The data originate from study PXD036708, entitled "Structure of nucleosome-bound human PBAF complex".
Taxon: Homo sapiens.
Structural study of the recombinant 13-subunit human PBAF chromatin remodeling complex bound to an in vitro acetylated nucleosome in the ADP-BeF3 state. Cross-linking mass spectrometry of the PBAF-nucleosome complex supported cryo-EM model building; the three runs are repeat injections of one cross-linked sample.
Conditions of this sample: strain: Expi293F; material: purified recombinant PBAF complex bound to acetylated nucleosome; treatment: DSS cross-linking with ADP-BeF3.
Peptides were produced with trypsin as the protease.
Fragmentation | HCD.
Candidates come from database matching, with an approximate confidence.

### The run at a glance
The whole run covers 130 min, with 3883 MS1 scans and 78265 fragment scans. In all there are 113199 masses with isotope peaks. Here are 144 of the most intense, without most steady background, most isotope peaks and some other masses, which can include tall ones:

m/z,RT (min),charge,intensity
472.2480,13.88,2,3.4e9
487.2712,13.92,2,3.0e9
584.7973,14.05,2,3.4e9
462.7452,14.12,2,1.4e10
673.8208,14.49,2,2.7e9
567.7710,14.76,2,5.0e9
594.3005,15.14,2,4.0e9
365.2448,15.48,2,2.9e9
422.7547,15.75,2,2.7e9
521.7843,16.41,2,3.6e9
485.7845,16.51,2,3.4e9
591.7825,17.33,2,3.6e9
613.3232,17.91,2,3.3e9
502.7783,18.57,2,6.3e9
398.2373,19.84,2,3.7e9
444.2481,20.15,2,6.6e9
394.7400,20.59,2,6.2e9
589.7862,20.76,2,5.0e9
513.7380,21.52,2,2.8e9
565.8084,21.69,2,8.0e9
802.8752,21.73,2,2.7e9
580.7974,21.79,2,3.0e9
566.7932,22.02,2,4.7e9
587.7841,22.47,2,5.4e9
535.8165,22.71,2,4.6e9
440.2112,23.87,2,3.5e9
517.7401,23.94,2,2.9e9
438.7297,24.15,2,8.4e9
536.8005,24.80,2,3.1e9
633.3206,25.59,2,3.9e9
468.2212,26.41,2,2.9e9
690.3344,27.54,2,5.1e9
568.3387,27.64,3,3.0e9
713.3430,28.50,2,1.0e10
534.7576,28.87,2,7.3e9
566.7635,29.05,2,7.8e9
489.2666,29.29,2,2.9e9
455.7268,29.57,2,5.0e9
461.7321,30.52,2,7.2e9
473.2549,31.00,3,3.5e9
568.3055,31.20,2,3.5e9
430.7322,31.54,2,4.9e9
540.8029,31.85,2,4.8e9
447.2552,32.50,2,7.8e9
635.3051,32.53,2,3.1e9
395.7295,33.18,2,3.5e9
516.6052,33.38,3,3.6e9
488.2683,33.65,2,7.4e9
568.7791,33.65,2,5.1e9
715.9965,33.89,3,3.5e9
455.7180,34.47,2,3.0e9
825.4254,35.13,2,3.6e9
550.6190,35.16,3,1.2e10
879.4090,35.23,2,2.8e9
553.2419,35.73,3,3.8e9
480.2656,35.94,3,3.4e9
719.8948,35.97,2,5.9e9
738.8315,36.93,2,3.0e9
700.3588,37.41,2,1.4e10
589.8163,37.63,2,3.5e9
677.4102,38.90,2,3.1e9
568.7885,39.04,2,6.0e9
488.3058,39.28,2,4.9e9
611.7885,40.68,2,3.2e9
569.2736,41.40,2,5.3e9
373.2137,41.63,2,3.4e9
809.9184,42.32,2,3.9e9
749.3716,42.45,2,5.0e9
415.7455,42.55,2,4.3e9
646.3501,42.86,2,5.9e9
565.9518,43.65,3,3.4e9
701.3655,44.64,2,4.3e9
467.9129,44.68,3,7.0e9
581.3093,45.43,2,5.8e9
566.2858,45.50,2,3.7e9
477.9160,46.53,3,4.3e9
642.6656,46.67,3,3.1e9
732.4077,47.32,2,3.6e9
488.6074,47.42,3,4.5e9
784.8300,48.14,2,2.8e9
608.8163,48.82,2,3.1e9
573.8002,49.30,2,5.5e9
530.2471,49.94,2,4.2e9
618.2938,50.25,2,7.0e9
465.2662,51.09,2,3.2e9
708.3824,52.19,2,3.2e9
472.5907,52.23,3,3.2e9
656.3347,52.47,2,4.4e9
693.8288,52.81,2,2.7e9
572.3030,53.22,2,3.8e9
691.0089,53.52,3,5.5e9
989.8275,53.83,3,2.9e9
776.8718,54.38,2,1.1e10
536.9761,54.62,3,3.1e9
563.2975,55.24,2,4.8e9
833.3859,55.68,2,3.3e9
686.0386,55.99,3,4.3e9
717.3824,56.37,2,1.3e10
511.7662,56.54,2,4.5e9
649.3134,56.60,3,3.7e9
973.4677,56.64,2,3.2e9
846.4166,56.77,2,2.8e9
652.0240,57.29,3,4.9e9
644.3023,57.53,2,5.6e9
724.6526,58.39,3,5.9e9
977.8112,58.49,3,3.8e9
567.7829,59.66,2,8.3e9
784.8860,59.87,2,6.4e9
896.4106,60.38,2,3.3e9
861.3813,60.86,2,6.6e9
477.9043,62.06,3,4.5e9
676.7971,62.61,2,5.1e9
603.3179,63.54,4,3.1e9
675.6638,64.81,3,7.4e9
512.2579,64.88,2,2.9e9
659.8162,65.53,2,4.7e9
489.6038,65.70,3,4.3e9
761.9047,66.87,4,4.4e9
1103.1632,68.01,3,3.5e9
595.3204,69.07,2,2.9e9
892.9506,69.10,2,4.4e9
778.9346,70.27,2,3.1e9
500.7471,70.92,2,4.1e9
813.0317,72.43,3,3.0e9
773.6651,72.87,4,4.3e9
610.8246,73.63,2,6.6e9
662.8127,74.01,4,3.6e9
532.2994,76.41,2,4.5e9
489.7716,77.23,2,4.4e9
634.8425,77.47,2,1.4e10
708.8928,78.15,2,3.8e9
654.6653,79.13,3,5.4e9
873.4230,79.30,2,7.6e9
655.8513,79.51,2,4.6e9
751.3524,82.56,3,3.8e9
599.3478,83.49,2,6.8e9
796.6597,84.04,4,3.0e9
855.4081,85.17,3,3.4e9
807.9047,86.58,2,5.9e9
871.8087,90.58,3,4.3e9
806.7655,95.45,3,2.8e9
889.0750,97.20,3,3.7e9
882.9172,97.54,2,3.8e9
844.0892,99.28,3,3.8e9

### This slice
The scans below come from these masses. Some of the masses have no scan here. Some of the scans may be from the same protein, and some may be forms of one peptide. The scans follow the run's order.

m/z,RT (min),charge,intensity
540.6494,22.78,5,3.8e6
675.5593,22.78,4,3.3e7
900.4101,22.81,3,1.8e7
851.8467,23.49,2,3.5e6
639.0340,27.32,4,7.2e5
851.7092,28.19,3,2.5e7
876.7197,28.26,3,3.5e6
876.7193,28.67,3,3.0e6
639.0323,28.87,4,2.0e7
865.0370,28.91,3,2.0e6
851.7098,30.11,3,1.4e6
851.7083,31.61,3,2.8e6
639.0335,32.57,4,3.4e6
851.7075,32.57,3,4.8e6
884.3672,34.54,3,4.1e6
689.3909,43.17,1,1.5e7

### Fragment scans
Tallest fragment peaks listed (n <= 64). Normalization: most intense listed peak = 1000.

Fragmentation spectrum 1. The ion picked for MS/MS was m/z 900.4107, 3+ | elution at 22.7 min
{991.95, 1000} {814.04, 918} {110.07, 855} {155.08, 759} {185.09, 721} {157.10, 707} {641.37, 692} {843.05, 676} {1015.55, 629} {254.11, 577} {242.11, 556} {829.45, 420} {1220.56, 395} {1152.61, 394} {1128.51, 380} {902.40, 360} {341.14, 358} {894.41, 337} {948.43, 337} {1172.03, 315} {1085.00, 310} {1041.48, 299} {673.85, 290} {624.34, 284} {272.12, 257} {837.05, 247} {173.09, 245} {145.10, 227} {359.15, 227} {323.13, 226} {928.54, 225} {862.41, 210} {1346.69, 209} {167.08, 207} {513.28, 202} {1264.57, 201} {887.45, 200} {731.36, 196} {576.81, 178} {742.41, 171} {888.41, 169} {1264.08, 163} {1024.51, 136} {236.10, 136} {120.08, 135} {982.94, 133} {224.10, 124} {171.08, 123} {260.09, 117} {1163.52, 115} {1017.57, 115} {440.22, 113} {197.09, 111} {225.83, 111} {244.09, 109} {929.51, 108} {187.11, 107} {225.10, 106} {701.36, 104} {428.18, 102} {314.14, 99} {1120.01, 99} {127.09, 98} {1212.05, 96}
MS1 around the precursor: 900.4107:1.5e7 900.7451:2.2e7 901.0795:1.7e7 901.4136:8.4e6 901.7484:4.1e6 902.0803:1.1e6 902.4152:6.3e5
Sequences that fit: {"ATSPSSSVSGDFDDGHHSVSTPGPSRK": "almost certain"}
Protein: Protein polybromo-1 (PBRM1, Q86U86)
Interpreted peaks:
{991.95, 1000}(y19(2+)) {814.04, 918}(none) {110.07, 855}(Imm-H) {155.08, 759}(b2-H2O) {185.09, 721}(int SP) {157.10, 707}(int SP-CO) {641.37, 692}(y6) {843.05, 676}(y25(3+)) {1015.55, 629}(y10) {254.11, 577}(int SPS-H2O) {242.11, 556}(b3-H2O) {829.45, 420}(y8) {1220.56, 395}(y24(2+)) {1152.61, 394}(y11) {1128.51, 380}(y22(2+)) {902.40, 360}(none) {341.14, 358}(none) {894.41, 337}(prec-H2O(3+)) {948.43, 337}(y18(2+)) {1172.03, 315}(y23(2+)) {1085.00, 310}(y21(2+)) {1041.48, 299}(y20(2+)) {673.85, 290}(y13(2+)) {624.34, 284}(y6-NH3) {272.12, 257}(int SPS) {837.05, 247}(none) {173.09, 245}(b2) {145.10, 227}(a2) {359.15, 227}(int SPSS) {323.13, 226}(none) {928.54, 225}(none) {862.41, 210}(y16(2+)) {1346.69, 209}(y13) {167.08, 207}(int SP-H2O) {513.28, 202}(none) {1264.57, 201}(none) {887.45, 200}(none) {731.36, 196}(y14(2+)) {576.81, 178}(y11(2+)) {742.41, 171}(y7) {888.41, 169}(none) {1264.08, 163}(y25(2+)) {1024.51, 136}(none) {236.10, 136}(none) {120.08, 135}(Imm-F) {982.94, 133}(y19-H2O(2+)) {224.10, 124}(none) {171.08, 123}(none) {260.09, 117}(int SGD) {1163.52, 115}(y23-NH3(2+)) {1017.57, 115}(none) {440.22, 113}(none) {197.09, 111}(none) {225.83, 111}(none) {244.09, 109}(none) {929.51, 108}(none) {187.11, 107}(int SV) {225.10, 106}(int HS) {701.36, 104}(none) {428.18, 102}(none) {314.14, 99}(none) {1120.01, 99}(y22-NH3(2+)) {127.09, 98}(none) {1212.05, 96}(y24-NH3(2+))

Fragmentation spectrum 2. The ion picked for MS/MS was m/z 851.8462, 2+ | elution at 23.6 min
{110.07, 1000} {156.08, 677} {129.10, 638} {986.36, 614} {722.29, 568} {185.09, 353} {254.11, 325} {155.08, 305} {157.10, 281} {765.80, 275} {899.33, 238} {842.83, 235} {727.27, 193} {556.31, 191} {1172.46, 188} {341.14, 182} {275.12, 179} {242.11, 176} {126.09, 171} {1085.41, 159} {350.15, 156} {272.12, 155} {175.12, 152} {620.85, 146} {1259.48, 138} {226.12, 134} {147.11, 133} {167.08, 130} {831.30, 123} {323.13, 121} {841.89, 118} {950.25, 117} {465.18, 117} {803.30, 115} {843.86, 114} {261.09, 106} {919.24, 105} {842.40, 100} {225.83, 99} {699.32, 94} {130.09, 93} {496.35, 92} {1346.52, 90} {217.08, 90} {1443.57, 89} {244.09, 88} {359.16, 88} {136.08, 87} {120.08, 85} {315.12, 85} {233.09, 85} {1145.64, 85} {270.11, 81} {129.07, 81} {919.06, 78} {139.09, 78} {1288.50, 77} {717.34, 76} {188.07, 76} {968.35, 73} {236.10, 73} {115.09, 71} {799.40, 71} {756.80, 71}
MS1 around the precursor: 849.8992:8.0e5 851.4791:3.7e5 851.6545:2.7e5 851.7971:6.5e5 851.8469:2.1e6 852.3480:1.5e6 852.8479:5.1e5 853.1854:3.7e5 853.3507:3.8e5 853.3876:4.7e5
Against scan 1, the neutral mass is about 996.53 Da lighter. Shifted by that mass, divided by the ion's charge: that scan's y11 to 156.08 (y1 here), y13 to 350.15 (y3 here), y24(2+) to 722.29 (y14(2+) here), y25(2+) to 765.80 (y15(2+) here).
Sequences that fit: {"ATSPSSSVSGDFDDGHH": "almost certain"}
Protein: Protein polybromo-1 (PBRM1, Q86U86)
Interpreted peaks:
{110.07, 1000}(Imm-H) {156.08, 677}(y1) {129.10, 638}(none) {986.36, 614}(y9) {722.29, 568}(y14(2+)) {185.09, 353}(int SP) {254.11, 325}(int SPS-H2O) {155.08, 305}(b2-H2O) {157.10, 281}(int SP-CO) {765.80, 275}(y15(2+)) {899.33, 238}(y8) {842.83, 235}(prec-H2O(2+)) {727.27, 193}(y6) {556.31, 191}(none) {1172.46, 188}(y11) {341.14, 182}(none) {275.12, 179}(y2-H2O) {242.11, 176}(b3-H2O) {126.09, 171}(none) {1085.41, 159}(y10) {350.15, 156}(y3) {272.12, 155}(int SPS) {175.12, 152}(none) {620.85, 146}(none) {1259.48, 138}(y12) {226.12, 134}(none) {147.11, 133}(none) {167.08, 130}(none) {831.30, 123}(none) {323.13, 121}(none) {841.89, 118}(none) {950.25, 117}(none) {465.18, 117}(y4) {803.30, 115}(none) {843.86, 114}(none) {261.09, 106}(none) {919.24, 105}(none) {842.40, 100}(none) {225.83, 99}(none) {699.32, 94}(b8-H2O) {130.09, 93}(none) {496.35, 92}(none) {1346.52, 90}(y13) {217.08, 90}(none) {1443.57, 89}(y14) {244.09, 88}(none) {359.16, 88}(int SPSS) {136.08, 87}(none) {120.08, 85}(Imm-F) {315.12, 85}(none) {233.09, 85}(none) {1145.64, 85}(none) {270.11, 81}(none) {129.07, 81}(none) {919.06, 78}(none) {139.09, 78}(none) {1288.50, 77}(none) {717.34, 76}(b8) {188.07, 76}(none) {968.35, 73}(y9-H2O) {236.10, 73}(none) {115.09, 71}(none) {799.40, 71}(none) {756.80, 71}(y15-H2O(2+))

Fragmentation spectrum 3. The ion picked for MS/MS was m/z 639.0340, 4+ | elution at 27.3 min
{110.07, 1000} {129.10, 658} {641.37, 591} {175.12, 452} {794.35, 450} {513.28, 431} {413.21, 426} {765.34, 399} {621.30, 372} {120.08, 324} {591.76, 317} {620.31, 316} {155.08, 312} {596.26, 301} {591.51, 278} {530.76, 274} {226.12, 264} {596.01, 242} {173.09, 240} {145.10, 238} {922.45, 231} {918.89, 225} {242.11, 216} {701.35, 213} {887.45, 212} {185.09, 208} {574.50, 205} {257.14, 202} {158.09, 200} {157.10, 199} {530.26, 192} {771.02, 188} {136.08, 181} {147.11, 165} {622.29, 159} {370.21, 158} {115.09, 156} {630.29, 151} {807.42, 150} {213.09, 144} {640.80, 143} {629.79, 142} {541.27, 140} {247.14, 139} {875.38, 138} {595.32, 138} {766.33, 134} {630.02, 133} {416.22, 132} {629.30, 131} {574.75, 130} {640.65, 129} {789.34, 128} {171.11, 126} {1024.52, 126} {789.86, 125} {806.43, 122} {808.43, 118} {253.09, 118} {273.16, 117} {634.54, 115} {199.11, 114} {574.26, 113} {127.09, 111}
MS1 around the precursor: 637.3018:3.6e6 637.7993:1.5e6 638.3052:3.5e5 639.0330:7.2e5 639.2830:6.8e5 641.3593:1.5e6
Sequences that fit: {"ATSPSSSVSGDFDD(-h2o)GHHSVSTPGPSR": "less likely", "ATSPSSSVSGDFD(-h2o)DGHHSVSTPGPSR": "less likely", "ATSPSSSVSGD(-h2o)FDDGHHSVSTPGPSR": "less likely"}
The doubt is over which residue is modified.
Protein: Protein polybromo-1 (PBRM1, Q86U86), if the peptide is right
Interpreted peaks (best match):
{110.07, 1000}(Imm-H) {129.10, 658}(none) {641.37, 591}(none) {175.12, 452}(y1) {794.35, 450}(y24(3+)) {513.28, 431}(y5) {413.21, 426}(none) {765.34, 399}(y23(3+)) {621.30, 372}(none) {120.08, 324}(Imm-F) {591.76, 317}(none) {620.31, 316}(none) {155.08, 312}(b2-H2O) {596.26, 301}(y24(4+) iso1) {591.51, 278}(none) {530.76, 274}(none) {226.12, 264}(none) {596.01, 242}(y24(4+)) {173.09, 240}(b2) {145.10, 238}(a2) {922.45, 231}(none) {918.89, 225}(y18(2+)) {242.11, 216}(b3-H2O) {701.35, 213}(y7) {887.45, 212}(y9) {185.09, 208}(none) {574.50, 205}(y23(4+) iso1) {257.14, 202}(y5(2+)) {158.09, 200}(y1-NH3) {157.10, 199}(none) {530.26, 192}(none) {771.02, 188}(none) {136.08, 181}(none) {147.11, 165}(none) {622.29, 159}(none) {370.21, 158}(none) {115.09, 156}(none) {630.29, 151}(none) {807.42, 150}(none) {213.09, 144}(none) {640.80, 143}(none) {629.79, 142}(none) {541.27, 140}(none) {247.14, 139}(none) {875.38, 138}(y17(2+)) {595.32, 138}(none) {766.33, 134}(none) {630.02, 133}(none) {416.22, 132}(y4) {629.30, 131}(none) {574.75, 130}(y23(4+) iso2) {640.65, 129}(none) {789.34, 128}(y15(2+)) {171.11, 126}(none) {1024.52, 126}(y10) {789.86, 125}(none) {806.43, 122}(none) {808.43, 118}(none) {253.09, 118}(none) {273.16, 117}(none) {634.54, 115}(none) {199.11, 114}(none) {574.26, 113}(y23(4+)) {127.09, 111}(none)

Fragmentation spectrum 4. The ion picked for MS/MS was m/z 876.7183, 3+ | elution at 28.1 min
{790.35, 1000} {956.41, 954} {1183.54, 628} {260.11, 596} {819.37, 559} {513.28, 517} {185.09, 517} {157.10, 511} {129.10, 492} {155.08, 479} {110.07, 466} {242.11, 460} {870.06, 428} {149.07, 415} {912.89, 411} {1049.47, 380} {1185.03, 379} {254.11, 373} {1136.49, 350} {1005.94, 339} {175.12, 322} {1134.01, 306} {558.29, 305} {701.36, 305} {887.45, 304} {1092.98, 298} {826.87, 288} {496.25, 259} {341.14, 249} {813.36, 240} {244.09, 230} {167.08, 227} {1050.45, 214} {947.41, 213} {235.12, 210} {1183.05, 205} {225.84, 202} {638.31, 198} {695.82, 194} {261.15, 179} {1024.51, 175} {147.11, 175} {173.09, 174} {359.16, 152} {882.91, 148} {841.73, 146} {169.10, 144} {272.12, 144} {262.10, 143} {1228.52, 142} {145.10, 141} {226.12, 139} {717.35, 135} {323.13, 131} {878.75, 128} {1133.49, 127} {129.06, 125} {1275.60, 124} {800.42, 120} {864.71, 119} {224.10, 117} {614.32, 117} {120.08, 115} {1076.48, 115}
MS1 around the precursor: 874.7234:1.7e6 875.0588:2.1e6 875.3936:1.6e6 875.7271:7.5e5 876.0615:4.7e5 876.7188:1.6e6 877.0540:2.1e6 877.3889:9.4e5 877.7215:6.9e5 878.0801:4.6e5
Against scan 1, the neutral mass is about 71.08 Da lighter. The peaks in common include that scan's b2. Shifted by that mass, divided by the ion's charge: that scan's y13 to 1275.60 (y12 here), y13(2+) to 638.31 (y12(2+) here), y14(2+) to 695.82 (y13(2+) here), y16(2+) to 826.87 (y15(2+) here), y18(2+) to 912.89 (y17(2+) here).
Sequences that fit: {"ATSPSSSVSGDFDDGH(cam)HSVSTPGPSR": "more likely than not"}
Protein: Protein polybromo-1 (PBRM1, Q86U86), if the peptide is right
Interpreted peaks:
{790.35, 1000}(y23(3+)) {956.41, 954}(y18(2+)) {1183.54, 628}(none) {260.11, 596}(none) {819.37, 559}(none) {513.28, 517}(y5) {185.09, 517}(int SP) {157.10, 511}(int SP-CO) {129.10, 492}(none) {155.08, 479}(b2-H2O) {110.07, 466}(Imm-H) {242.11, 460}(b3-H2O) {870.06, 428}(none) {149.07, 415}(none) {912.89, 411}(y17(2+)) {1049.47, 380}(y20(2+)) {1185.03, 379}(y23(2+)) {254.11, 373}(int SPS-H2O) {1136.49, 350}(y22(2+)) {1005.94, 339}(y19(2+)) {175.12, 322}(y1) {1134.01, 306}(none) {558.29, 305}(none) {701.36, 305}(y7) {887.45, 304}(y9) {1092.98, 298}(y21(2+)) {826.87, 288}(y15(2+)) {496.25, 259}(y5-NH3) {341.14, 249}(none) {813.36, 240}(none) {244.09, 230}(int SSS-H2O) {167.08, 227}(int SP-H2O) {1050.45, 214}(none) {947.41, 213}(y18-H2O(2+)) {235.12, 210}(none) {1183.05, 205}(none) {225.84, 202}(none) {638.31, 198}(y12(2+)) {695.82, 194}(y13(2+)) {261.15, 179}(none) {1024.51, 175}(y10) {147.11, 175}(none) {173.09, 174}(b2) {359.16, 152}(int SPSS) {882.91, 148}(none) {841.73, 146}(none) {169.10, 144}(none) {272.12, 144}(int SPS) {262.10, 143}(int SSS) {1228.52, 142}(y24(2+)) {145.10, 141}(a2) {226.12, 139}(none) {717.35, 135}(b8) {323.13, 131}(none) {878.75, 128}(none) {1133.49, 127}(none) {129.06, 125}(none) {1275.60, 124}(y12) {800.42, 120}(y8) {864.71, 119}(none) {224.10, 117}(none) {614.32, 117}(y6) {120.08, 115}(Imm-F) {1076.48, 115}(none)

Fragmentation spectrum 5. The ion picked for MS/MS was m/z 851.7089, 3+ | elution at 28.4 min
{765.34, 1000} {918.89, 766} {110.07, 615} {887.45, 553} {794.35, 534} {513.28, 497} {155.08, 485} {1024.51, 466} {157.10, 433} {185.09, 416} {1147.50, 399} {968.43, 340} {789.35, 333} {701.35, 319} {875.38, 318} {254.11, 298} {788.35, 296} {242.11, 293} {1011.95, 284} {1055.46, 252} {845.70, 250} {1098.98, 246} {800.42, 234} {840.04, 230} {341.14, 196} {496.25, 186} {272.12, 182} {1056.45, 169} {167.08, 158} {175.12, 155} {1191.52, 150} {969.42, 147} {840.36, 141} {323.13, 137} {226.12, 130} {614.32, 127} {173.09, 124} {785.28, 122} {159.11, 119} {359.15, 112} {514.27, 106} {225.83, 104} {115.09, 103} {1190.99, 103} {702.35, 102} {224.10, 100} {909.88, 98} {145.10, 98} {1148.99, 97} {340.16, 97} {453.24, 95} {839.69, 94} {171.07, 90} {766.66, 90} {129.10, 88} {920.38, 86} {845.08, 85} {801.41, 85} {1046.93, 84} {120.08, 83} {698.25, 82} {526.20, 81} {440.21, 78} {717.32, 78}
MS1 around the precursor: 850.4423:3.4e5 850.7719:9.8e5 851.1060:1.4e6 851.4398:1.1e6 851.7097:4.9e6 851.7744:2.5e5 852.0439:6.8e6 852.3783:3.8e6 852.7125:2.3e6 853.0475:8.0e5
Sequences that fit: {"ATSPSSSVSGDFDD(-h2o)GHHSVSTPGPSR": "about even", "ATSPSSSVSGDFD(-h2o)DGHHSVSTPGPSR": "about even"}
The doubt is over which residue is modified.
Protein: Protein polybromo-1 (PBRM1, Q86U86)
Interpreted peaks (best match):
{765.34, 1000}(y23(3+)) {918.89, 766}(y18(2+)) {110.07, 615}(Imm-H) {887.45, 553}(y9) {794.35, 534}(y24(3+)) {513.28, 497}(y5) {155.08, 485}(b2-H2O) {1024.51, 466}(y10) {157.10, 433}(int SP-CO) {185.09, 416}(int SP) {1147.50, 399}(y23(2+)) {968.43, 340}(y19(2+)) {789.35, 333}(y15(2+)) {701.35, 319}(y7) {875.38, 318}(y17(2+)) {254.11, 298}(int SPS-H2O) {788.35, 296}(none) {242.11, 293}(b3-H2O) {1011.95, 284}(y20(2+)) {1055.46, 252}(y21(2+)) {845.70, 250}(prec-H2O(3+)) {1098.98, 246}(y22(2+)) {800.42, 234}(y8) {840.04, 230}(none) {341.14, 196}(none) {496.25, 186}(y5-NH3) {272.12, 182}(int SPS) {1056.45, 169}(none) {167.08, 158}(int SP-H2O) {175.12, 155}(y1) {1191.52, 150}(none) {969.42, 147}(none) {840.36, 141}(none) {323.13, 137}(none) {226.12, 130}(none) {614.32, 127}(y6) {173.09, 124}(b2) {785.28, 122}(none) {159.11, 119}(none) {359.15, 112}(none) {514.27, 106}(none) {225.83, 104}(none) {115.09, 103}(none) {1190.99, 103}(none) {702.35, 102}(none) {224.10, 100}(none) {909.88, 98}(y18-H2O(2+)) {145.10, 98}(a2) {1148.99, 97}(none) {340.16, 97}(none) {453.24, 95}(none) {839.69, 94}(none) {171.07, 90}(none) {766.66, 90}(none) {129.10, 88}(none) {920.38, 86}(none) {845.08, 85}(none) {801.41, 85}(none) {1046.93, 84}(y21-NH3(2+)) {120.08, 83}(Imm-F) {698.25, 82}(none) {526.20, 81}(none) {440.21, 78}(none) {717.32, 78}(none)

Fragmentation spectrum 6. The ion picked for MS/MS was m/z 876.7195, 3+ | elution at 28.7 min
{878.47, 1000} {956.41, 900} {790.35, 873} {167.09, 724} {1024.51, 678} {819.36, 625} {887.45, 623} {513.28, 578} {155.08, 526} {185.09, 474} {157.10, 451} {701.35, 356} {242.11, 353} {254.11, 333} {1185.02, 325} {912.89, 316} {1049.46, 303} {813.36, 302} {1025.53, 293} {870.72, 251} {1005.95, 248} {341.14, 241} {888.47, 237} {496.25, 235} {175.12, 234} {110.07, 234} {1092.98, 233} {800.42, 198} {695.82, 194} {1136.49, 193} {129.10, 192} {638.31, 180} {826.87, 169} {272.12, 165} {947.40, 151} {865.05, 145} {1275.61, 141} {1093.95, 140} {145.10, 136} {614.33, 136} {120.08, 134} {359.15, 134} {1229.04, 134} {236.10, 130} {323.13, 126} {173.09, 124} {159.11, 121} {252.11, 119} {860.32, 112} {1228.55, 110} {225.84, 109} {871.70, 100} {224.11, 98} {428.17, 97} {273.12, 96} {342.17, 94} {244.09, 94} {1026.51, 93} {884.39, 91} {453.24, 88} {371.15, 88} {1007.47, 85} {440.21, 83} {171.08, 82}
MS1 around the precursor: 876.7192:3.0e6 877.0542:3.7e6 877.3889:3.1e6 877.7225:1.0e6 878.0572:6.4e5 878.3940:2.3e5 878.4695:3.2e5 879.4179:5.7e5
Relative to scan 1, this peptide measures about 71.07 Da lighter. Shared peaks include that scan's b2. Shifted by that mass, divided by the ion's charge: scan 1's y13 to 1275.61 (y12 here), y13(2+) to 638.31 (y12(2+) here), y14(2+) to 695.82 (y13(2+) here), y16(2+) to 826.87 (y15(2+) here), y18(2+) to 912.89 (y17(2+) here).
Sequences that fit: {"ATSPSSSVSGDFDDGH(cam)HSVSTPGPSR": "more likely than not"}
Protein: Protein polybromo-1 (PBRM1, Q86U86), if the peptide is right
Interpreted peaks:
{878.47, 1000}(none) {956.41, 900}(y18(2+)) {790.35, 873}(y23(3+)) {167.09, 724}(none) {1024.51, 678}(y10) {819.36, 625}(y24(3+)) {887.45, 623}(y9) {513.28, 578}(y5) {155.08, 526}(b2-H2O) {185.09, 474}(int SP) {157.10, 451}(int SP-CO) {701.35, 356}(y7) {242.11, 353}(b3-H2O) {254.11, 333}(int SPS-H2O) {1185.02, 325}(y23(2+)) {912.89, 316}(y17(2+)) {1049.46, 303}(y20(2+)) {813.36, 302}(none) {1025.53, 293}(none) {870.72, 251}(prec-H2O(3+)) {1005.95, 248}(y19(2+)) {341.14, 241}(none) {888.47, 237}(none) {496.25, 235}(y5-NH3) {175.12, 234}(y1) {110.07, 234}(Imm-H) {1092.98, 233}(y21(2+)) {800.42, 198}(y8) {695.82, 194}(y13(2+)) {1136.49, 193}(y22(2+)) {129.10, 192}(none) {638.31, 180}(y12(2+)) {826.87, 169}(y15(2+)) {272.12, 165}(int SPS) {947.40, 151}(y18-H2O(2+)) {865.05, 145}(none) {1275.61, 141}(y12) {1093.95, 140}(none) {145.10, 136}(a2) {614.33, 136}(y6) {120.08, 134}(Imm-F) {359.15, 134}(int SPSS) {1229.04, 134}(none) {236.10, 130}(none) {323.13, 126}(none) {173.09, 124}(b2) {159.11, 121}(none) {252.11, 119}(int GH(cam)) {860.32, 112}(none) {1228.55, 110}(none) {225.84, 109}(none) {871.70, 100}(none) {224.11, 98}(int GH(cam)-CO) {428.17, 97}(none) {273.12, 96}(none) {342.17, 94}(y3-NH3) {244.09, 94}(none) {1026.51, 93}(none) {884.39, 91}(y16(2+)) {453.24, 88}(none) {371.15, 88}(none) {1007.47, 85}(none) {440.21, 83}(none) {171.08, 82}(none)

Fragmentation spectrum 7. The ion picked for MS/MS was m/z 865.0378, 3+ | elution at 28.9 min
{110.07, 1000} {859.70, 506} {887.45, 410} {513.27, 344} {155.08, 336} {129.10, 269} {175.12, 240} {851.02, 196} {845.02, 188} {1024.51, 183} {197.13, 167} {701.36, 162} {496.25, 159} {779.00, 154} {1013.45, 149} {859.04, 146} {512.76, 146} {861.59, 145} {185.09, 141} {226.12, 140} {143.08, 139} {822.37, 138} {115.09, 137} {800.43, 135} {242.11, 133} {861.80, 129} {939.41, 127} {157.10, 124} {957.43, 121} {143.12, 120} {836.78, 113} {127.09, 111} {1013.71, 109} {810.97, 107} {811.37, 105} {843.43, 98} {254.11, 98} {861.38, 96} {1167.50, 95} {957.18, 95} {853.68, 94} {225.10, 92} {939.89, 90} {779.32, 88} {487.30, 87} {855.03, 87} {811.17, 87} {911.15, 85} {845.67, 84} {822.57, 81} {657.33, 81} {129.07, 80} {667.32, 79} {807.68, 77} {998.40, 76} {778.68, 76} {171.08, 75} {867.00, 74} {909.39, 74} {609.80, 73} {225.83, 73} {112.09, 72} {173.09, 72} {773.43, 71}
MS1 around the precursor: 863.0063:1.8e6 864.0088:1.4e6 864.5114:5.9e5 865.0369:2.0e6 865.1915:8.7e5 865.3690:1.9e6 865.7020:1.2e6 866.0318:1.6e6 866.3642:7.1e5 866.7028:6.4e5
Sequences that fit: {"ATSPSSSVSGDFDDGHHSVSTPGPSR plus a sodium ion in place of a proton (+21.982 Da), site not determined": "about even"}
Protein: Protein polybromo-1 (PBRM1, Q86U86), if the peptide is right
Interpreted peaks:
{110.07, 1000}(Imm-H) {859.70, 506}(none) {887.45, 410}(y9) {513.27, 344}(y5) {155.08, 336}(b2-H2O) {129.10, 269}(none) {175.12, 240}(y1) {851.02, 196}(none) {845.02, 188}(none) {1024.51, 183}(y10) {197.13, 167}(none) {701.36, 162}(y7) {496.25, 159}(y5-NH3) {779.00, 154}(none) {1013.45, 149}(none) {859.04, 146}(prec-H2O(3+)) {512.76, 146}(y10(2+)) {861.59, 145}(none) {185.09, 141}(int SP) {226.12, 140}(none) {143.08, 139}(none) {822.37, 138}(none) {115.09, 137}(none) {800.43, 135}(y8) {242.11, 133}(b3-H2O) {861.80, 129}(none) {939.41, 127}(none) {157.10, 124}(int SP-CO) {957.43, 121}(none) {143.12, 120}(none) {836.78, 113}(none) {127.09, 111}(none) {1013.71, 109}(none) {810.97, 107}(none) {811.37, 105}(none) {843.43, 98}(none) {254.11, 98}(none) {861.38, 96}(b10) {1167.50, 95}(y23(2+)) {957.18, 95}(none) {853.68, 94}(none) {225.10, 92}(int HS) {939.89, 90}(none) {779.32, 88}(none) {487.30, 87}(none) {855.03, 87}(none) {811.17, 87}(none) {911.15, 85}(none) {845.67, 84}(none) {822.57, 81}(none) {657.33, 81}(none) {129.07, 80}(none) {667.32, 79}(y13(2+)) {807.68, 77}(y24(3+)) {998.40, 76}(b11) {778.68, 76}(none) {171.08, 75}(none) {867.00, 74}(none) {909.39, 74}(none) {609.80, 73}(y12(2+)) {225.83, 73}(none) {112.09, 72}(Imm-R-NH3) {173.09, 72}(b2) {773.43, 71}(none)

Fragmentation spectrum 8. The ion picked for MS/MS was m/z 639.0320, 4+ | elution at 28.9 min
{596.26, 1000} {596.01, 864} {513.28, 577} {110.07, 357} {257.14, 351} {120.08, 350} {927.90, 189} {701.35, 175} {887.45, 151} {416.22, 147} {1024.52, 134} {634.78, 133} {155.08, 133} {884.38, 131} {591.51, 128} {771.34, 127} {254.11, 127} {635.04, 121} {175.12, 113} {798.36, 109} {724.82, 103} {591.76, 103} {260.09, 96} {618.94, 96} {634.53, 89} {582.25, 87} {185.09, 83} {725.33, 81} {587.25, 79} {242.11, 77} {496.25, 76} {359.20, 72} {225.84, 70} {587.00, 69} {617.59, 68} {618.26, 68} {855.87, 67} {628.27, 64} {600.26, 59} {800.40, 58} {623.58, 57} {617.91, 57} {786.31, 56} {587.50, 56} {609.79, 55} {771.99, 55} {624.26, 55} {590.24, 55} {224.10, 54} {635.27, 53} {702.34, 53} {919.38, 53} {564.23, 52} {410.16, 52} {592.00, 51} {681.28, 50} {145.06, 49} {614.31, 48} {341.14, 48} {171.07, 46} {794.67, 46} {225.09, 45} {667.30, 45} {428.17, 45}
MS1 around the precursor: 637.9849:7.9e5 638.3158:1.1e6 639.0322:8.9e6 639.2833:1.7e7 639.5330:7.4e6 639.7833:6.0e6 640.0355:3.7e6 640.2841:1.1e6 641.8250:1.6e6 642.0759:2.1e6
Sequences that fit: {"AT(-h2o)SPSSSVSGDFDDGHHSVSTPGPSR": "about even", "ATS(-h2o)PSSSVSGDFDDGHHSVSTPGPSR": "less likely", "ATSPS(-h2o)SSVSGDFDDGHHSVSTPGPSR": "less likely", "ATSPSS(-h2o)SVSGDFDDGHHSVSTPGPSR": "less likely"}
The doubt is over which residue is modified.
Protein: Protein polybromo-1 (PBRM1, Q86U86), if the peptide is right
Interpreted peaks (best match):
{596.26, 1000}(none) {596.01, 864}(none) {513.28, 577}(y5) {110.07, 357}(Imm-H) {257.14, 351}(y5(2+)) {120.08, 350}(Imm-F) {927.90, 189}(y18(2+)) {701.35, 175}(y7) {887.45, 151}(y9) {416.22, 147}(y4) {1024.52, 134}(y10) {634.78, 133}(prec-NH3(4+)) {155.08, 133}(b2) {884.38, 131}(y17(2+)) {591.51, 128}(none) {771.34, 127}(y23(3+)) {254.11, 127}(none) {635.04, 121}(prec-NH3(4+) iso1) {175.12, 113}(y1) {798.36, 109}(y15(2+)) {724.82, 103}(y14(2+)) {591.76, 103}(none) {260.09, 96}(int SGD) {618.94, 96}(y18(3+)) {634.53, 89}(prec-H2O(4+)) {582.25, 87}(b7-H2O) {185.09, 83}(int SP) {725.33, 81}(none) {587.25, 79}(none) {242.11, 77}(b3) {496.25, 76}(y5-NH3) {359.20, 72}(y3) {225.84, 70}(none) {587.00, 69}(none) {617.59, 68}(none) {618.26, 68}(b19(3+)) {855.87, 67}(y16(2+)) {628.27, 64}(none) {600.26, 59}(b7) {800.40, 58}(none) {623.58, 57}(none) {617.91, 57}(none) {786.31, 56}(none) {587.50, 56}(none) {609.79, 55}(none) {771.99, 55}(none) {624.26, 55}(none) {590.24, 55}(none) {224.10, 54}(b3-H2O) {635.27, 53}(none) {702.34, 53}(none) {919.38, 53}(y18-NH3(2+)) {564.23, 52}(none) {410.16, 52}(none) {592.00, 51}(none) {681.28, 50}(none) {145.06, 49}(int SG) {614.31, 48}(none) {341.14, 48}(none) {171.07, 46}(int T(-h2o)S) {794.67, 46}(none) {225.09, 45}(none) {667.30, 45}(none) {428.17, 45}(none)

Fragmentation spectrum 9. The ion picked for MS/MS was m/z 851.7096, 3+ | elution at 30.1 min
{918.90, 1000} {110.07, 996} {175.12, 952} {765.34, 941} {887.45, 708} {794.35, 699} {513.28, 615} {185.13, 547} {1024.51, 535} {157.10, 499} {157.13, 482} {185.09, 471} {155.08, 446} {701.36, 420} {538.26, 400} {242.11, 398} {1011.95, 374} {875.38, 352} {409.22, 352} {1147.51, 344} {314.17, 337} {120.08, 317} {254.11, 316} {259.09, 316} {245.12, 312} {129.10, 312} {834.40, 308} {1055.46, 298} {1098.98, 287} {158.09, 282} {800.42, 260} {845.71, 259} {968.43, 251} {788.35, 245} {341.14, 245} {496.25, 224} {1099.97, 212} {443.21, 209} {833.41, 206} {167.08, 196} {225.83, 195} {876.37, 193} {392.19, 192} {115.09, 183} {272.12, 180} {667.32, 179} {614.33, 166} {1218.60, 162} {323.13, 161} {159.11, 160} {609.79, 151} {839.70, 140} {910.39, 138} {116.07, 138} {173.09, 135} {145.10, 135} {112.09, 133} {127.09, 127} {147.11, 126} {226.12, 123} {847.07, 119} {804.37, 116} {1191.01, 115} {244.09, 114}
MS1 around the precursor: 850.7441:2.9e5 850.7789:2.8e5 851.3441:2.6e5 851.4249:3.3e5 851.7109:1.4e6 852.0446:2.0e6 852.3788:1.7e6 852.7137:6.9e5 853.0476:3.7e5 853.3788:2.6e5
Sequences that fit: {"ATSPSSSVSGD(-h2o)FDDGHHSVSTPGPSR": "about even", "ATSPSSSVSGDFD(-h2o)DGHHSVSTPGPSR": "about even", "ATSPSSSVSGDFDD(-h2o)GHHSVSTPGPSR": "less likely"}
The doubt is over which residue is modified.
Protein: Protein polybromo-1 (PBRM1, Q86U86)
Interpreted peaks (best match):
{918.90, 1000}(y18(2+)) {110.07, 996}(Imm-H) {175.12, 952}(y1) {765.34, 941}(y23(3+)) {887.45, 708}(y9) {794.35, 699}(y24(3+)) {513.28, 615}(y5) {185.13, 547}(none) {1024.51, 535}(y10) {157.10, 499}(int SP-CO) {157.13, 482}(none) {185.09, 471}(int SP) {155.08, 446}(b2-H2O) {701.36, 420}(y7) {538.26, 400}(none) {242.11, 398}(b3-H2O) {1011.95, 374}(y20(2+)) {875.38, 352}(y17(2+)) {409.22, 352}(none) {1147.51, 344}(y23(2+)) {314.17, 337}(none) {120.08, 317}(Imm-F) {254.11, 316}(int SPS-H2O) {259.09, 316}(none) {245.12, 312}(y2-NH3) {129.10, 312}(none) {834.40, 308}(none) {1055.46, 298}(y21(2+)) {1098.98, 287}(y22(2+)) {158.09, 282}(y1-NH3) {800.42, 260}(y8) {845.71, 259}(prec-H2O(3+)) {968.43, 251}(y19(2+)) {788.35, 245}(none) {341.14, 245}(int VSGD(-h2o)) {496.25, 224}(y5-NH3) {1099.97, 212}(none) {443.21, 209}(none) {833.41, 206}(none) {167.08, 196}(none) {225.83, 195}(none) {876.37, 193}(none) {392.19, 192}(none) {115.09, 183}(none) {272.12, 180}(int SPS) {667.32, 179}(y13(2+)) {614.33, 166}(y6) {1218.60, 162}(y12) {323.13, 161}(none) {159.11, 160}(none) {609.79, 151}(y12(2+)) {839.70, 140}(none) {910.39, 138}(y18-NH3(2+)) {116.07, 138}(none) {173.09, 135}(b2) {145.10, 135}(a2) {112.09, 133}(Imm-R-NH3) {127.09, 127}(none) {147.11, 126}(none) {226.12, 123}(none) {847.07, 119}(none) {804.37, 116}(b9) {1191.01, 115}(y24(2+)) {244.09, 114}(none)

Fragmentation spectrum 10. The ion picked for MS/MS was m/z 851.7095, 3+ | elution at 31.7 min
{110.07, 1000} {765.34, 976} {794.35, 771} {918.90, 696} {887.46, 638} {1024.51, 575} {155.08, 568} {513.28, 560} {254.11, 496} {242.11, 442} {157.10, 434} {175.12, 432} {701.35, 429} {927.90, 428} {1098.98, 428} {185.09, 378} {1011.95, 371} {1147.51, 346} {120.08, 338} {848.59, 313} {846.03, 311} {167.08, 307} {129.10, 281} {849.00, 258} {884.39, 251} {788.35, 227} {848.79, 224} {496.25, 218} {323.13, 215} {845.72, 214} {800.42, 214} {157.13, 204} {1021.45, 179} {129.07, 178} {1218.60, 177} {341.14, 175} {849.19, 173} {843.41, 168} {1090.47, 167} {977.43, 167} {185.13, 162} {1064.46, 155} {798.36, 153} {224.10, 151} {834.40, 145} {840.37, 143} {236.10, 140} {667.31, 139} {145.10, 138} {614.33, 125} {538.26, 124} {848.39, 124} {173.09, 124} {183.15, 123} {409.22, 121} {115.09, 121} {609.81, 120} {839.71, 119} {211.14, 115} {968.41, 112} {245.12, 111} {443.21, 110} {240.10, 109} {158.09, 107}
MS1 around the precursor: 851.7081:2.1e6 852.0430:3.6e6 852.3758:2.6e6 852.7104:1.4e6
Compared with scan 1, this peptide measures about 146.10 Da lighter. The peaks in common include scan 1's b2. Shifted by that mass, divided by the ion's charge: scan 1's y21(2+) to 1011.95 (y20(2+) here), y23(2+) to 1098.98 (y22(2+) here), y24(2+) to 1147.51 (y23(2+) here), y25(3+) to 794.35 (y24(3+) here).
Sequences that fit: {"ATSPSSS(-h2o)VSGDFDDGHHSVSTPGPSR": "about even", "ATSPS(-h2o)SSVSGDFDDGHHSVSTPGPSR": "less likely", "ATSPSSSVS(-h2o)GDFDDGHHSVSTPGPSR": "less likely"}
The doubt is over which residue is modified.
Protein: Protein polybromo-1 (PBRM1, Q86U86)
Interpreted peaks (best match):
{110.07, 1000}(Imm-H) {765.34, 976}(y23(3+)) {794.35, 771}(y24(3+)) {918.90, 696}(y18-H2O(2+)) {887.46, 638}(y9) {1024.51, 575}(y10) {155.08, 568}(b2-H2O) {513.28, 560}(y5) {254.11, 496}(none) {242.11, 442}(b3-H2O) {157.10, 434}(int SP-CO) {175.12, 432}(y1) {701.35, 429}(y7) {927.90, 428}(y18(2+)) {1098.98, 428}(y22(2+)) {185.09, 378}(int SP) {1011.95, 371}(y20(2+)) {1147.51, 346}(y23(2+)) {120.08, 338}(Imm-F) {848.59, 313}(none) {846.03, 311}(prec-NH3(3+)) {167.08, 307}(int SP-H2O) {129.10, 281}(none) {849.00, 258}(none) {884.39, 251}(y17(2+)) {788.35, 227}(none) {848.79, 224}(none) {496.25, 218}(y5-NH3) {323.13, 215}(none) {845.72, 214}(prec-H2O(3+)) {800.42, 214}(y8) {157.13, 204}(none) {1021.45, 179}(none) {129.07, 178}(none) {1218.60, 177}(y12) {341.14, 175}(int PSSS(-h2o)) {849.19, 173}(none) {843.41, 168}(none) {1090.47, 167}(y22-NH3(2+)) {977.43, 167}(y19(2+)) {185.13, 162}(none) {1064.46, 155}(none) {798.36, 153}(y15(2+)) {224.10, 151}(none) {834.40, 145}(none) {840.37, 143}(none) {236.10, 140}(none) {667.31, 139}(y13(2+)) {145.10, 138}(a2) {614.33, 125}(y6) {538.26, 124}(none) {848.39, 124}(none) {173.09, 124}(b2) {183.15, 123}(none) {409.22, 121}(none) {115.09, 121}(none) {609.81, 120}(y12(2+)) {839.71, 119}(none) {211.14, 115}(none) {968.41, 112}(none) {245.12, 111}(y2-NH3) {443.21, 110}(none) {240.10, 109}(none) {158.09, 107}(y1-NH3)

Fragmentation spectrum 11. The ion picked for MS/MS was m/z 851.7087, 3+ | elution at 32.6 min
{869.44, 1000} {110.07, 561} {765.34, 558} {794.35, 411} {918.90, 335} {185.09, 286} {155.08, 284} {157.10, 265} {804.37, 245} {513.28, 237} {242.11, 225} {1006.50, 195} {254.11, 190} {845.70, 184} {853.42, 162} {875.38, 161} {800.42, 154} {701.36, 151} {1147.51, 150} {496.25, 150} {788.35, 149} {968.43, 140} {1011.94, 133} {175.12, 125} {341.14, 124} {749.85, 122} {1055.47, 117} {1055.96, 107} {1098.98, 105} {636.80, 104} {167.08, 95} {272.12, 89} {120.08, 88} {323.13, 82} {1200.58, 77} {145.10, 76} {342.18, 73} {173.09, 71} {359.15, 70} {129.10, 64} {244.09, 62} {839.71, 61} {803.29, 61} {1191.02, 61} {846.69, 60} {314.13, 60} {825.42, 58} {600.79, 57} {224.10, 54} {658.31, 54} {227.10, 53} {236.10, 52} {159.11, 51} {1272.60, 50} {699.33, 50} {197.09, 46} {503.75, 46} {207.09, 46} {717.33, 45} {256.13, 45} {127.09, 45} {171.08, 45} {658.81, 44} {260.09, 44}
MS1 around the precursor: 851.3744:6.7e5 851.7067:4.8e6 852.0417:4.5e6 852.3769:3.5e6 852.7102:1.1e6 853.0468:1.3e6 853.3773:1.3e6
Compared with scan 1, this peptide measures about 146.11 Da lighter. The peaks in common include scan 1's b2. Moved by the same mass, divided by the ion's charge: that scan's y10 to 869.44 (y9 here), y11 to 1006.50 (y10 here), y11(2+) to 503.75 (y10(2+) here), y13 to 1200.58 (y12 here), y13(2+) to 600.79 (y12(2+) here).
Sequences that fit: {"ATSPSSSVSGDFDDGHHS(-h2o)VSTPGPSR": "highly likely"}
Protein: Protein polybromo-1 (PBRM1, Q86U86)
Interpreted peaks:
{869.44, 1000}(y9) {110.07, 561}(Imm-H) {765.34, 558}(y23(3+)) {794.35, 411}(y24(3+)) {918.90, 335}(y18(2+)) {185.09, 286}(int SP) {155.08, 284}(b2-H2O) {157.10, 265}(int SP-CO) {804.37, 245}(b9) {513.28, 237}(y5) {242.11, 225}(b3-H2O) {1006.50, 195}(y10) {254.11, 190}(int SPS-H2O) {845.70, 184}(prec-H2O(3+)) {853.42, 162}(none) {875.38, 161}(y17(2+)) {800.42, 154}(y8) {701.36, 151}(y7) {1147.51, 150}(y23(2+)) {496.25, 150}(y5-NH3) {788.35, 149}(none) {968.43, 140}(y19(2+)) {1011.94, 133}(y20(2+)) {175.12, 125}(y1) {341.14, 124}(none) {749.85, 122}(none) {1055.47, 117}(y21(2+)) {1055.96, 107}(none) {1098.98, 105}(y22(2+)) {636.80, 104}(none) {167.08, 95}(none) {272.12, 89}(int SPS) {120.08, 88}(Imm-F) {323.13, 82}(none) {1200.58, 77}(y12) {145.10, 76}(a2) {342.18, 73}(none) {173.09, 71}(b2) {359.15, 70}(int SPSS) {129.10, 64}(none) {244.09, 62}(none) {839.71, 61}(none) {803.29, 61}(none) {1191.02, 61}(y24(2+)) {846.69, 60}(none) {314.13, 60}(none) {825.42, 58}(none) {600.79, 57}(y12(2+)) {224.10, 54}(none) {658.31, 54}(y13(2+)) {227.10, 53}(none) {236.10, 52}(none) {159.11, 51}(none) {1272.60, 50}(none) {699.33, 50}(b8-H2O) {197.09, 46}(none) {503.75, 46}(y10(2+)) {207.09, 46}(int HS(-h2o)) {717.33, 45}(b8) {256.13, 45}(int S(-h2o)VS) {127.09, 45}(none) {171.08, 45}(none) {658.81, 44}(none) {260.09, 44}(int SGD)

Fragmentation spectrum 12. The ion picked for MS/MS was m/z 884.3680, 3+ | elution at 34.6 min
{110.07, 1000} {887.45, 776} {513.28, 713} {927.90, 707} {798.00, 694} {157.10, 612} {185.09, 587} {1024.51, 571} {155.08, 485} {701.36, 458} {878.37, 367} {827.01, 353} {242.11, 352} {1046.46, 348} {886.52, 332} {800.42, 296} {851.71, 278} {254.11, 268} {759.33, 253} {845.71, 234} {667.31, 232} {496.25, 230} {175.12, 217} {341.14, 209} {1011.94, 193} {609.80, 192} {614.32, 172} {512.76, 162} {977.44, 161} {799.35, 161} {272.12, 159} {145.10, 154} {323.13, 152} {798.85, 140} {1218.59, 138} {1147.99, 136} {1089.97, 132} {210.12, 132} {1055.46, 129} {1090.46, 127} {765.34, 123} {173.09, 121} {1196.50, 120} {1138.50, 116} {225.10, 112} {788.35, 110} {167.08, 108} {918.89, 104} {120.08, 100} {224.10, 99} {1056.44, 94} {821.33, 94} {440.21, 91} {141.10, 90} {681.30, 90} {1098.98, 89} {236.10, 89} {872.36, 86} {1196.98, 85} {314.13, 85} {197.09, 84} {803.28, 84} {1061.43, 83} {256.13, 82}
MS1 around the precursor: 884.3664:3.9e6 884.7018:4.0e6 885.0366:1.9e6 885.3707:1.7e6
Against scan 1, the neutral mass is about 48.13 Da lighter. The peaks in common include scan 1's b2. Shifted by that mass, divided by the ion's charge: that scan's y24(2+) to 1196.50 (y23(2+) here), y25(3+) to 827.01 (y24(3+) here).
Sequences that fit: {"ATSPSSS(ph)VSGDFDDGHHSVSTPGPSR": "highly likely", "ATSPSS(ph)SVSGDFDDGHHSVSTPGPSR": "less likely"}
The doubt is over which residue is modified.
Protein: Protein polybromo-1 (PBRM1, Q86U86)
Interpreted peaks (best match):
{110.07, 1000}(Imm-H) {887.45, 776}(y9) {513.28, 713}(y5) {927.90, 707}(y18(2+)) {798.00, 694}(y23(3+)) {157.10, 612}(int SP-CO) {185.09, 587}(int SP) {1024.51, 571}(y10) {155.08, 485}(b2-H2O) {701.36, 458}(y7) {878.37, 367}(prec-H2O(3+)) {827.01, 353}(y24(3+)) {242.11, 352}(b3-H2O) {1046.46, 348}(none) {886.52, 332}(none) {800.42, 296}(y8) {851.71, 278}(prec-H3PO4(3+)) {254.11, 268}(int SPS-H2O) {759.33, 253}(none) {845.71, 234}(none) {667.31, 232}(y13(2+)) {496.25, 230}(y5-NH3) {175.12, 217}(y1) {341.14, 209}(none) {1011.94, 193}(y20-H3PO4(2+)) {609.80, 192}(y12(2+)) {614.32, 172}(y6) {512.76, 162}(y10(2+)) {977.44, 161}(y19(2+)) {799.35, 161}(none) {272.12, 159}(int SPS) {145.10, 154}(a2) {323.13, 152}(none) {798.85, 140}(none) {1218.59, 138}(y12) {1147.99, 136}(none) {1089.97, 132}(none) {210.12, 132}(none) {1055.46, 129}(y21-H3PO4(2+)) {1090.46, 127}(none) {765.34, 123}(none) {173.09, 121}(b2) {1196.50, 120}(y23(2+)) {1138.50, 116}(none) {225.10, 112}(int HS) {788.35, 110}(none) {167.08, 108}(none) {918.89, 104}(y18-H2O(2+)) {120.08, 100}(Imm-F) {224.10, 99}(none) {1056.44, 94}(none) {821.33, 94}(none) {440.21, 91}(none) {141.10, 90}(none) {681.30, 90}(none) {1098.98, 89}(y22-H3PO4(2+)) {236.10, 89}(none) {872.36, 86}(none) {1196.98, 85}(none) {314.13, 85}(none) {197.09, 84}(none) {803.28, 84}(none) {1061.43, 83}(none) {256.13, 82}(int TPG)

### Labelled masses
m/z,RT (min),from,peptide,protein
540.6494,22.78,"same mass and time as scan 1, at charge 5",ATSPSSSVSGDFDDGHHSVSTPGPSRK,PBRM1
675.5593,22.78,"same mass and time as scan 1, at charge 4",ATSPSSSVSGDFDDGHHSVSTPGPSRK,PBRM1
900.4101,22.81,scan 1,ATSPSSSVSGDFDDGHHSVSTPGPSRK,PBRM1
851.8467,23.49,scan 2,ATSPSSSVSGDFDDGHH,PBRM1
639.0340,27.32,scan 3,ATSPSSSVSGDFDD(-h2o)GHHSVSTPGPSR (only a guess),"PBRM1, if the peptide is right"
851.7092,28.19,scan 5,ATSPSSSVSGDFDD(-h2o)GHHSVSTPGPSR (site uncertain),PBRM1
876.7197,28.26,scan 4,ATSPSSSVSGDFDDGH(cam)HSVSTPGPSR (uncertain),"PBRM1, if the peptide is right"
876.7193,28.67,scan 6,ATSPSSSVSGDFDDGH(cam)HSVSTPGPSR (uncertain),"PBRM1, if the peptide is right"
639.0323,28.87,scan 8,AT(-h2o)SPSSSVSGDFDDGHHSVSTPGPSR (uncertain),"PBRM1, if the peptide is right"
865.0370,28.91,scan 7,"ATSPSSSVSGDFDDGHHSVSTPGPSR plus a sodium ion in place of a proton (+21.982 Da), site not determined (only a guess)","PBRM1, if the peptide is right"
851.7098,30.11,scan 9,ATSPSSSVSGD(-h2o)FDDGHHSVSTPGPSR (site uncertain),PBRM1
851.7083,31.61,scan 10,ATSPSSS(-h2o)VSGDFDDGHHSVSTPGPSR (site uncertain),PBRM1
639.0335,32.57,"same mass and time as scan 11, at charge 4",ATSPSSSVSGDFDDGHHS(-h2o)VSTPGPSR,PBRM1
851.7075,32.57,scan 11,ATSPSSSVSGDFDDGHHS(-h2o)VSTPGPSR,PBRM1
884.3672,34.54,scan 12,ATSPSSS(ph)VSGDFDDGHHSVSTPGPSR (site uncertain),PBRM1
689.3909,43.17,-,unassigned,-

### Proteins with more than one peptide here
- Scans 1, 2, 5, 9, 10, 11 and 12: 3 peptides of Protein polybromo-1 (PBRM1, Q86U86). These scans cover residues 8-34 of its 1689 residues. Scans 3, 4, 6, 7 and 8 may belong here too.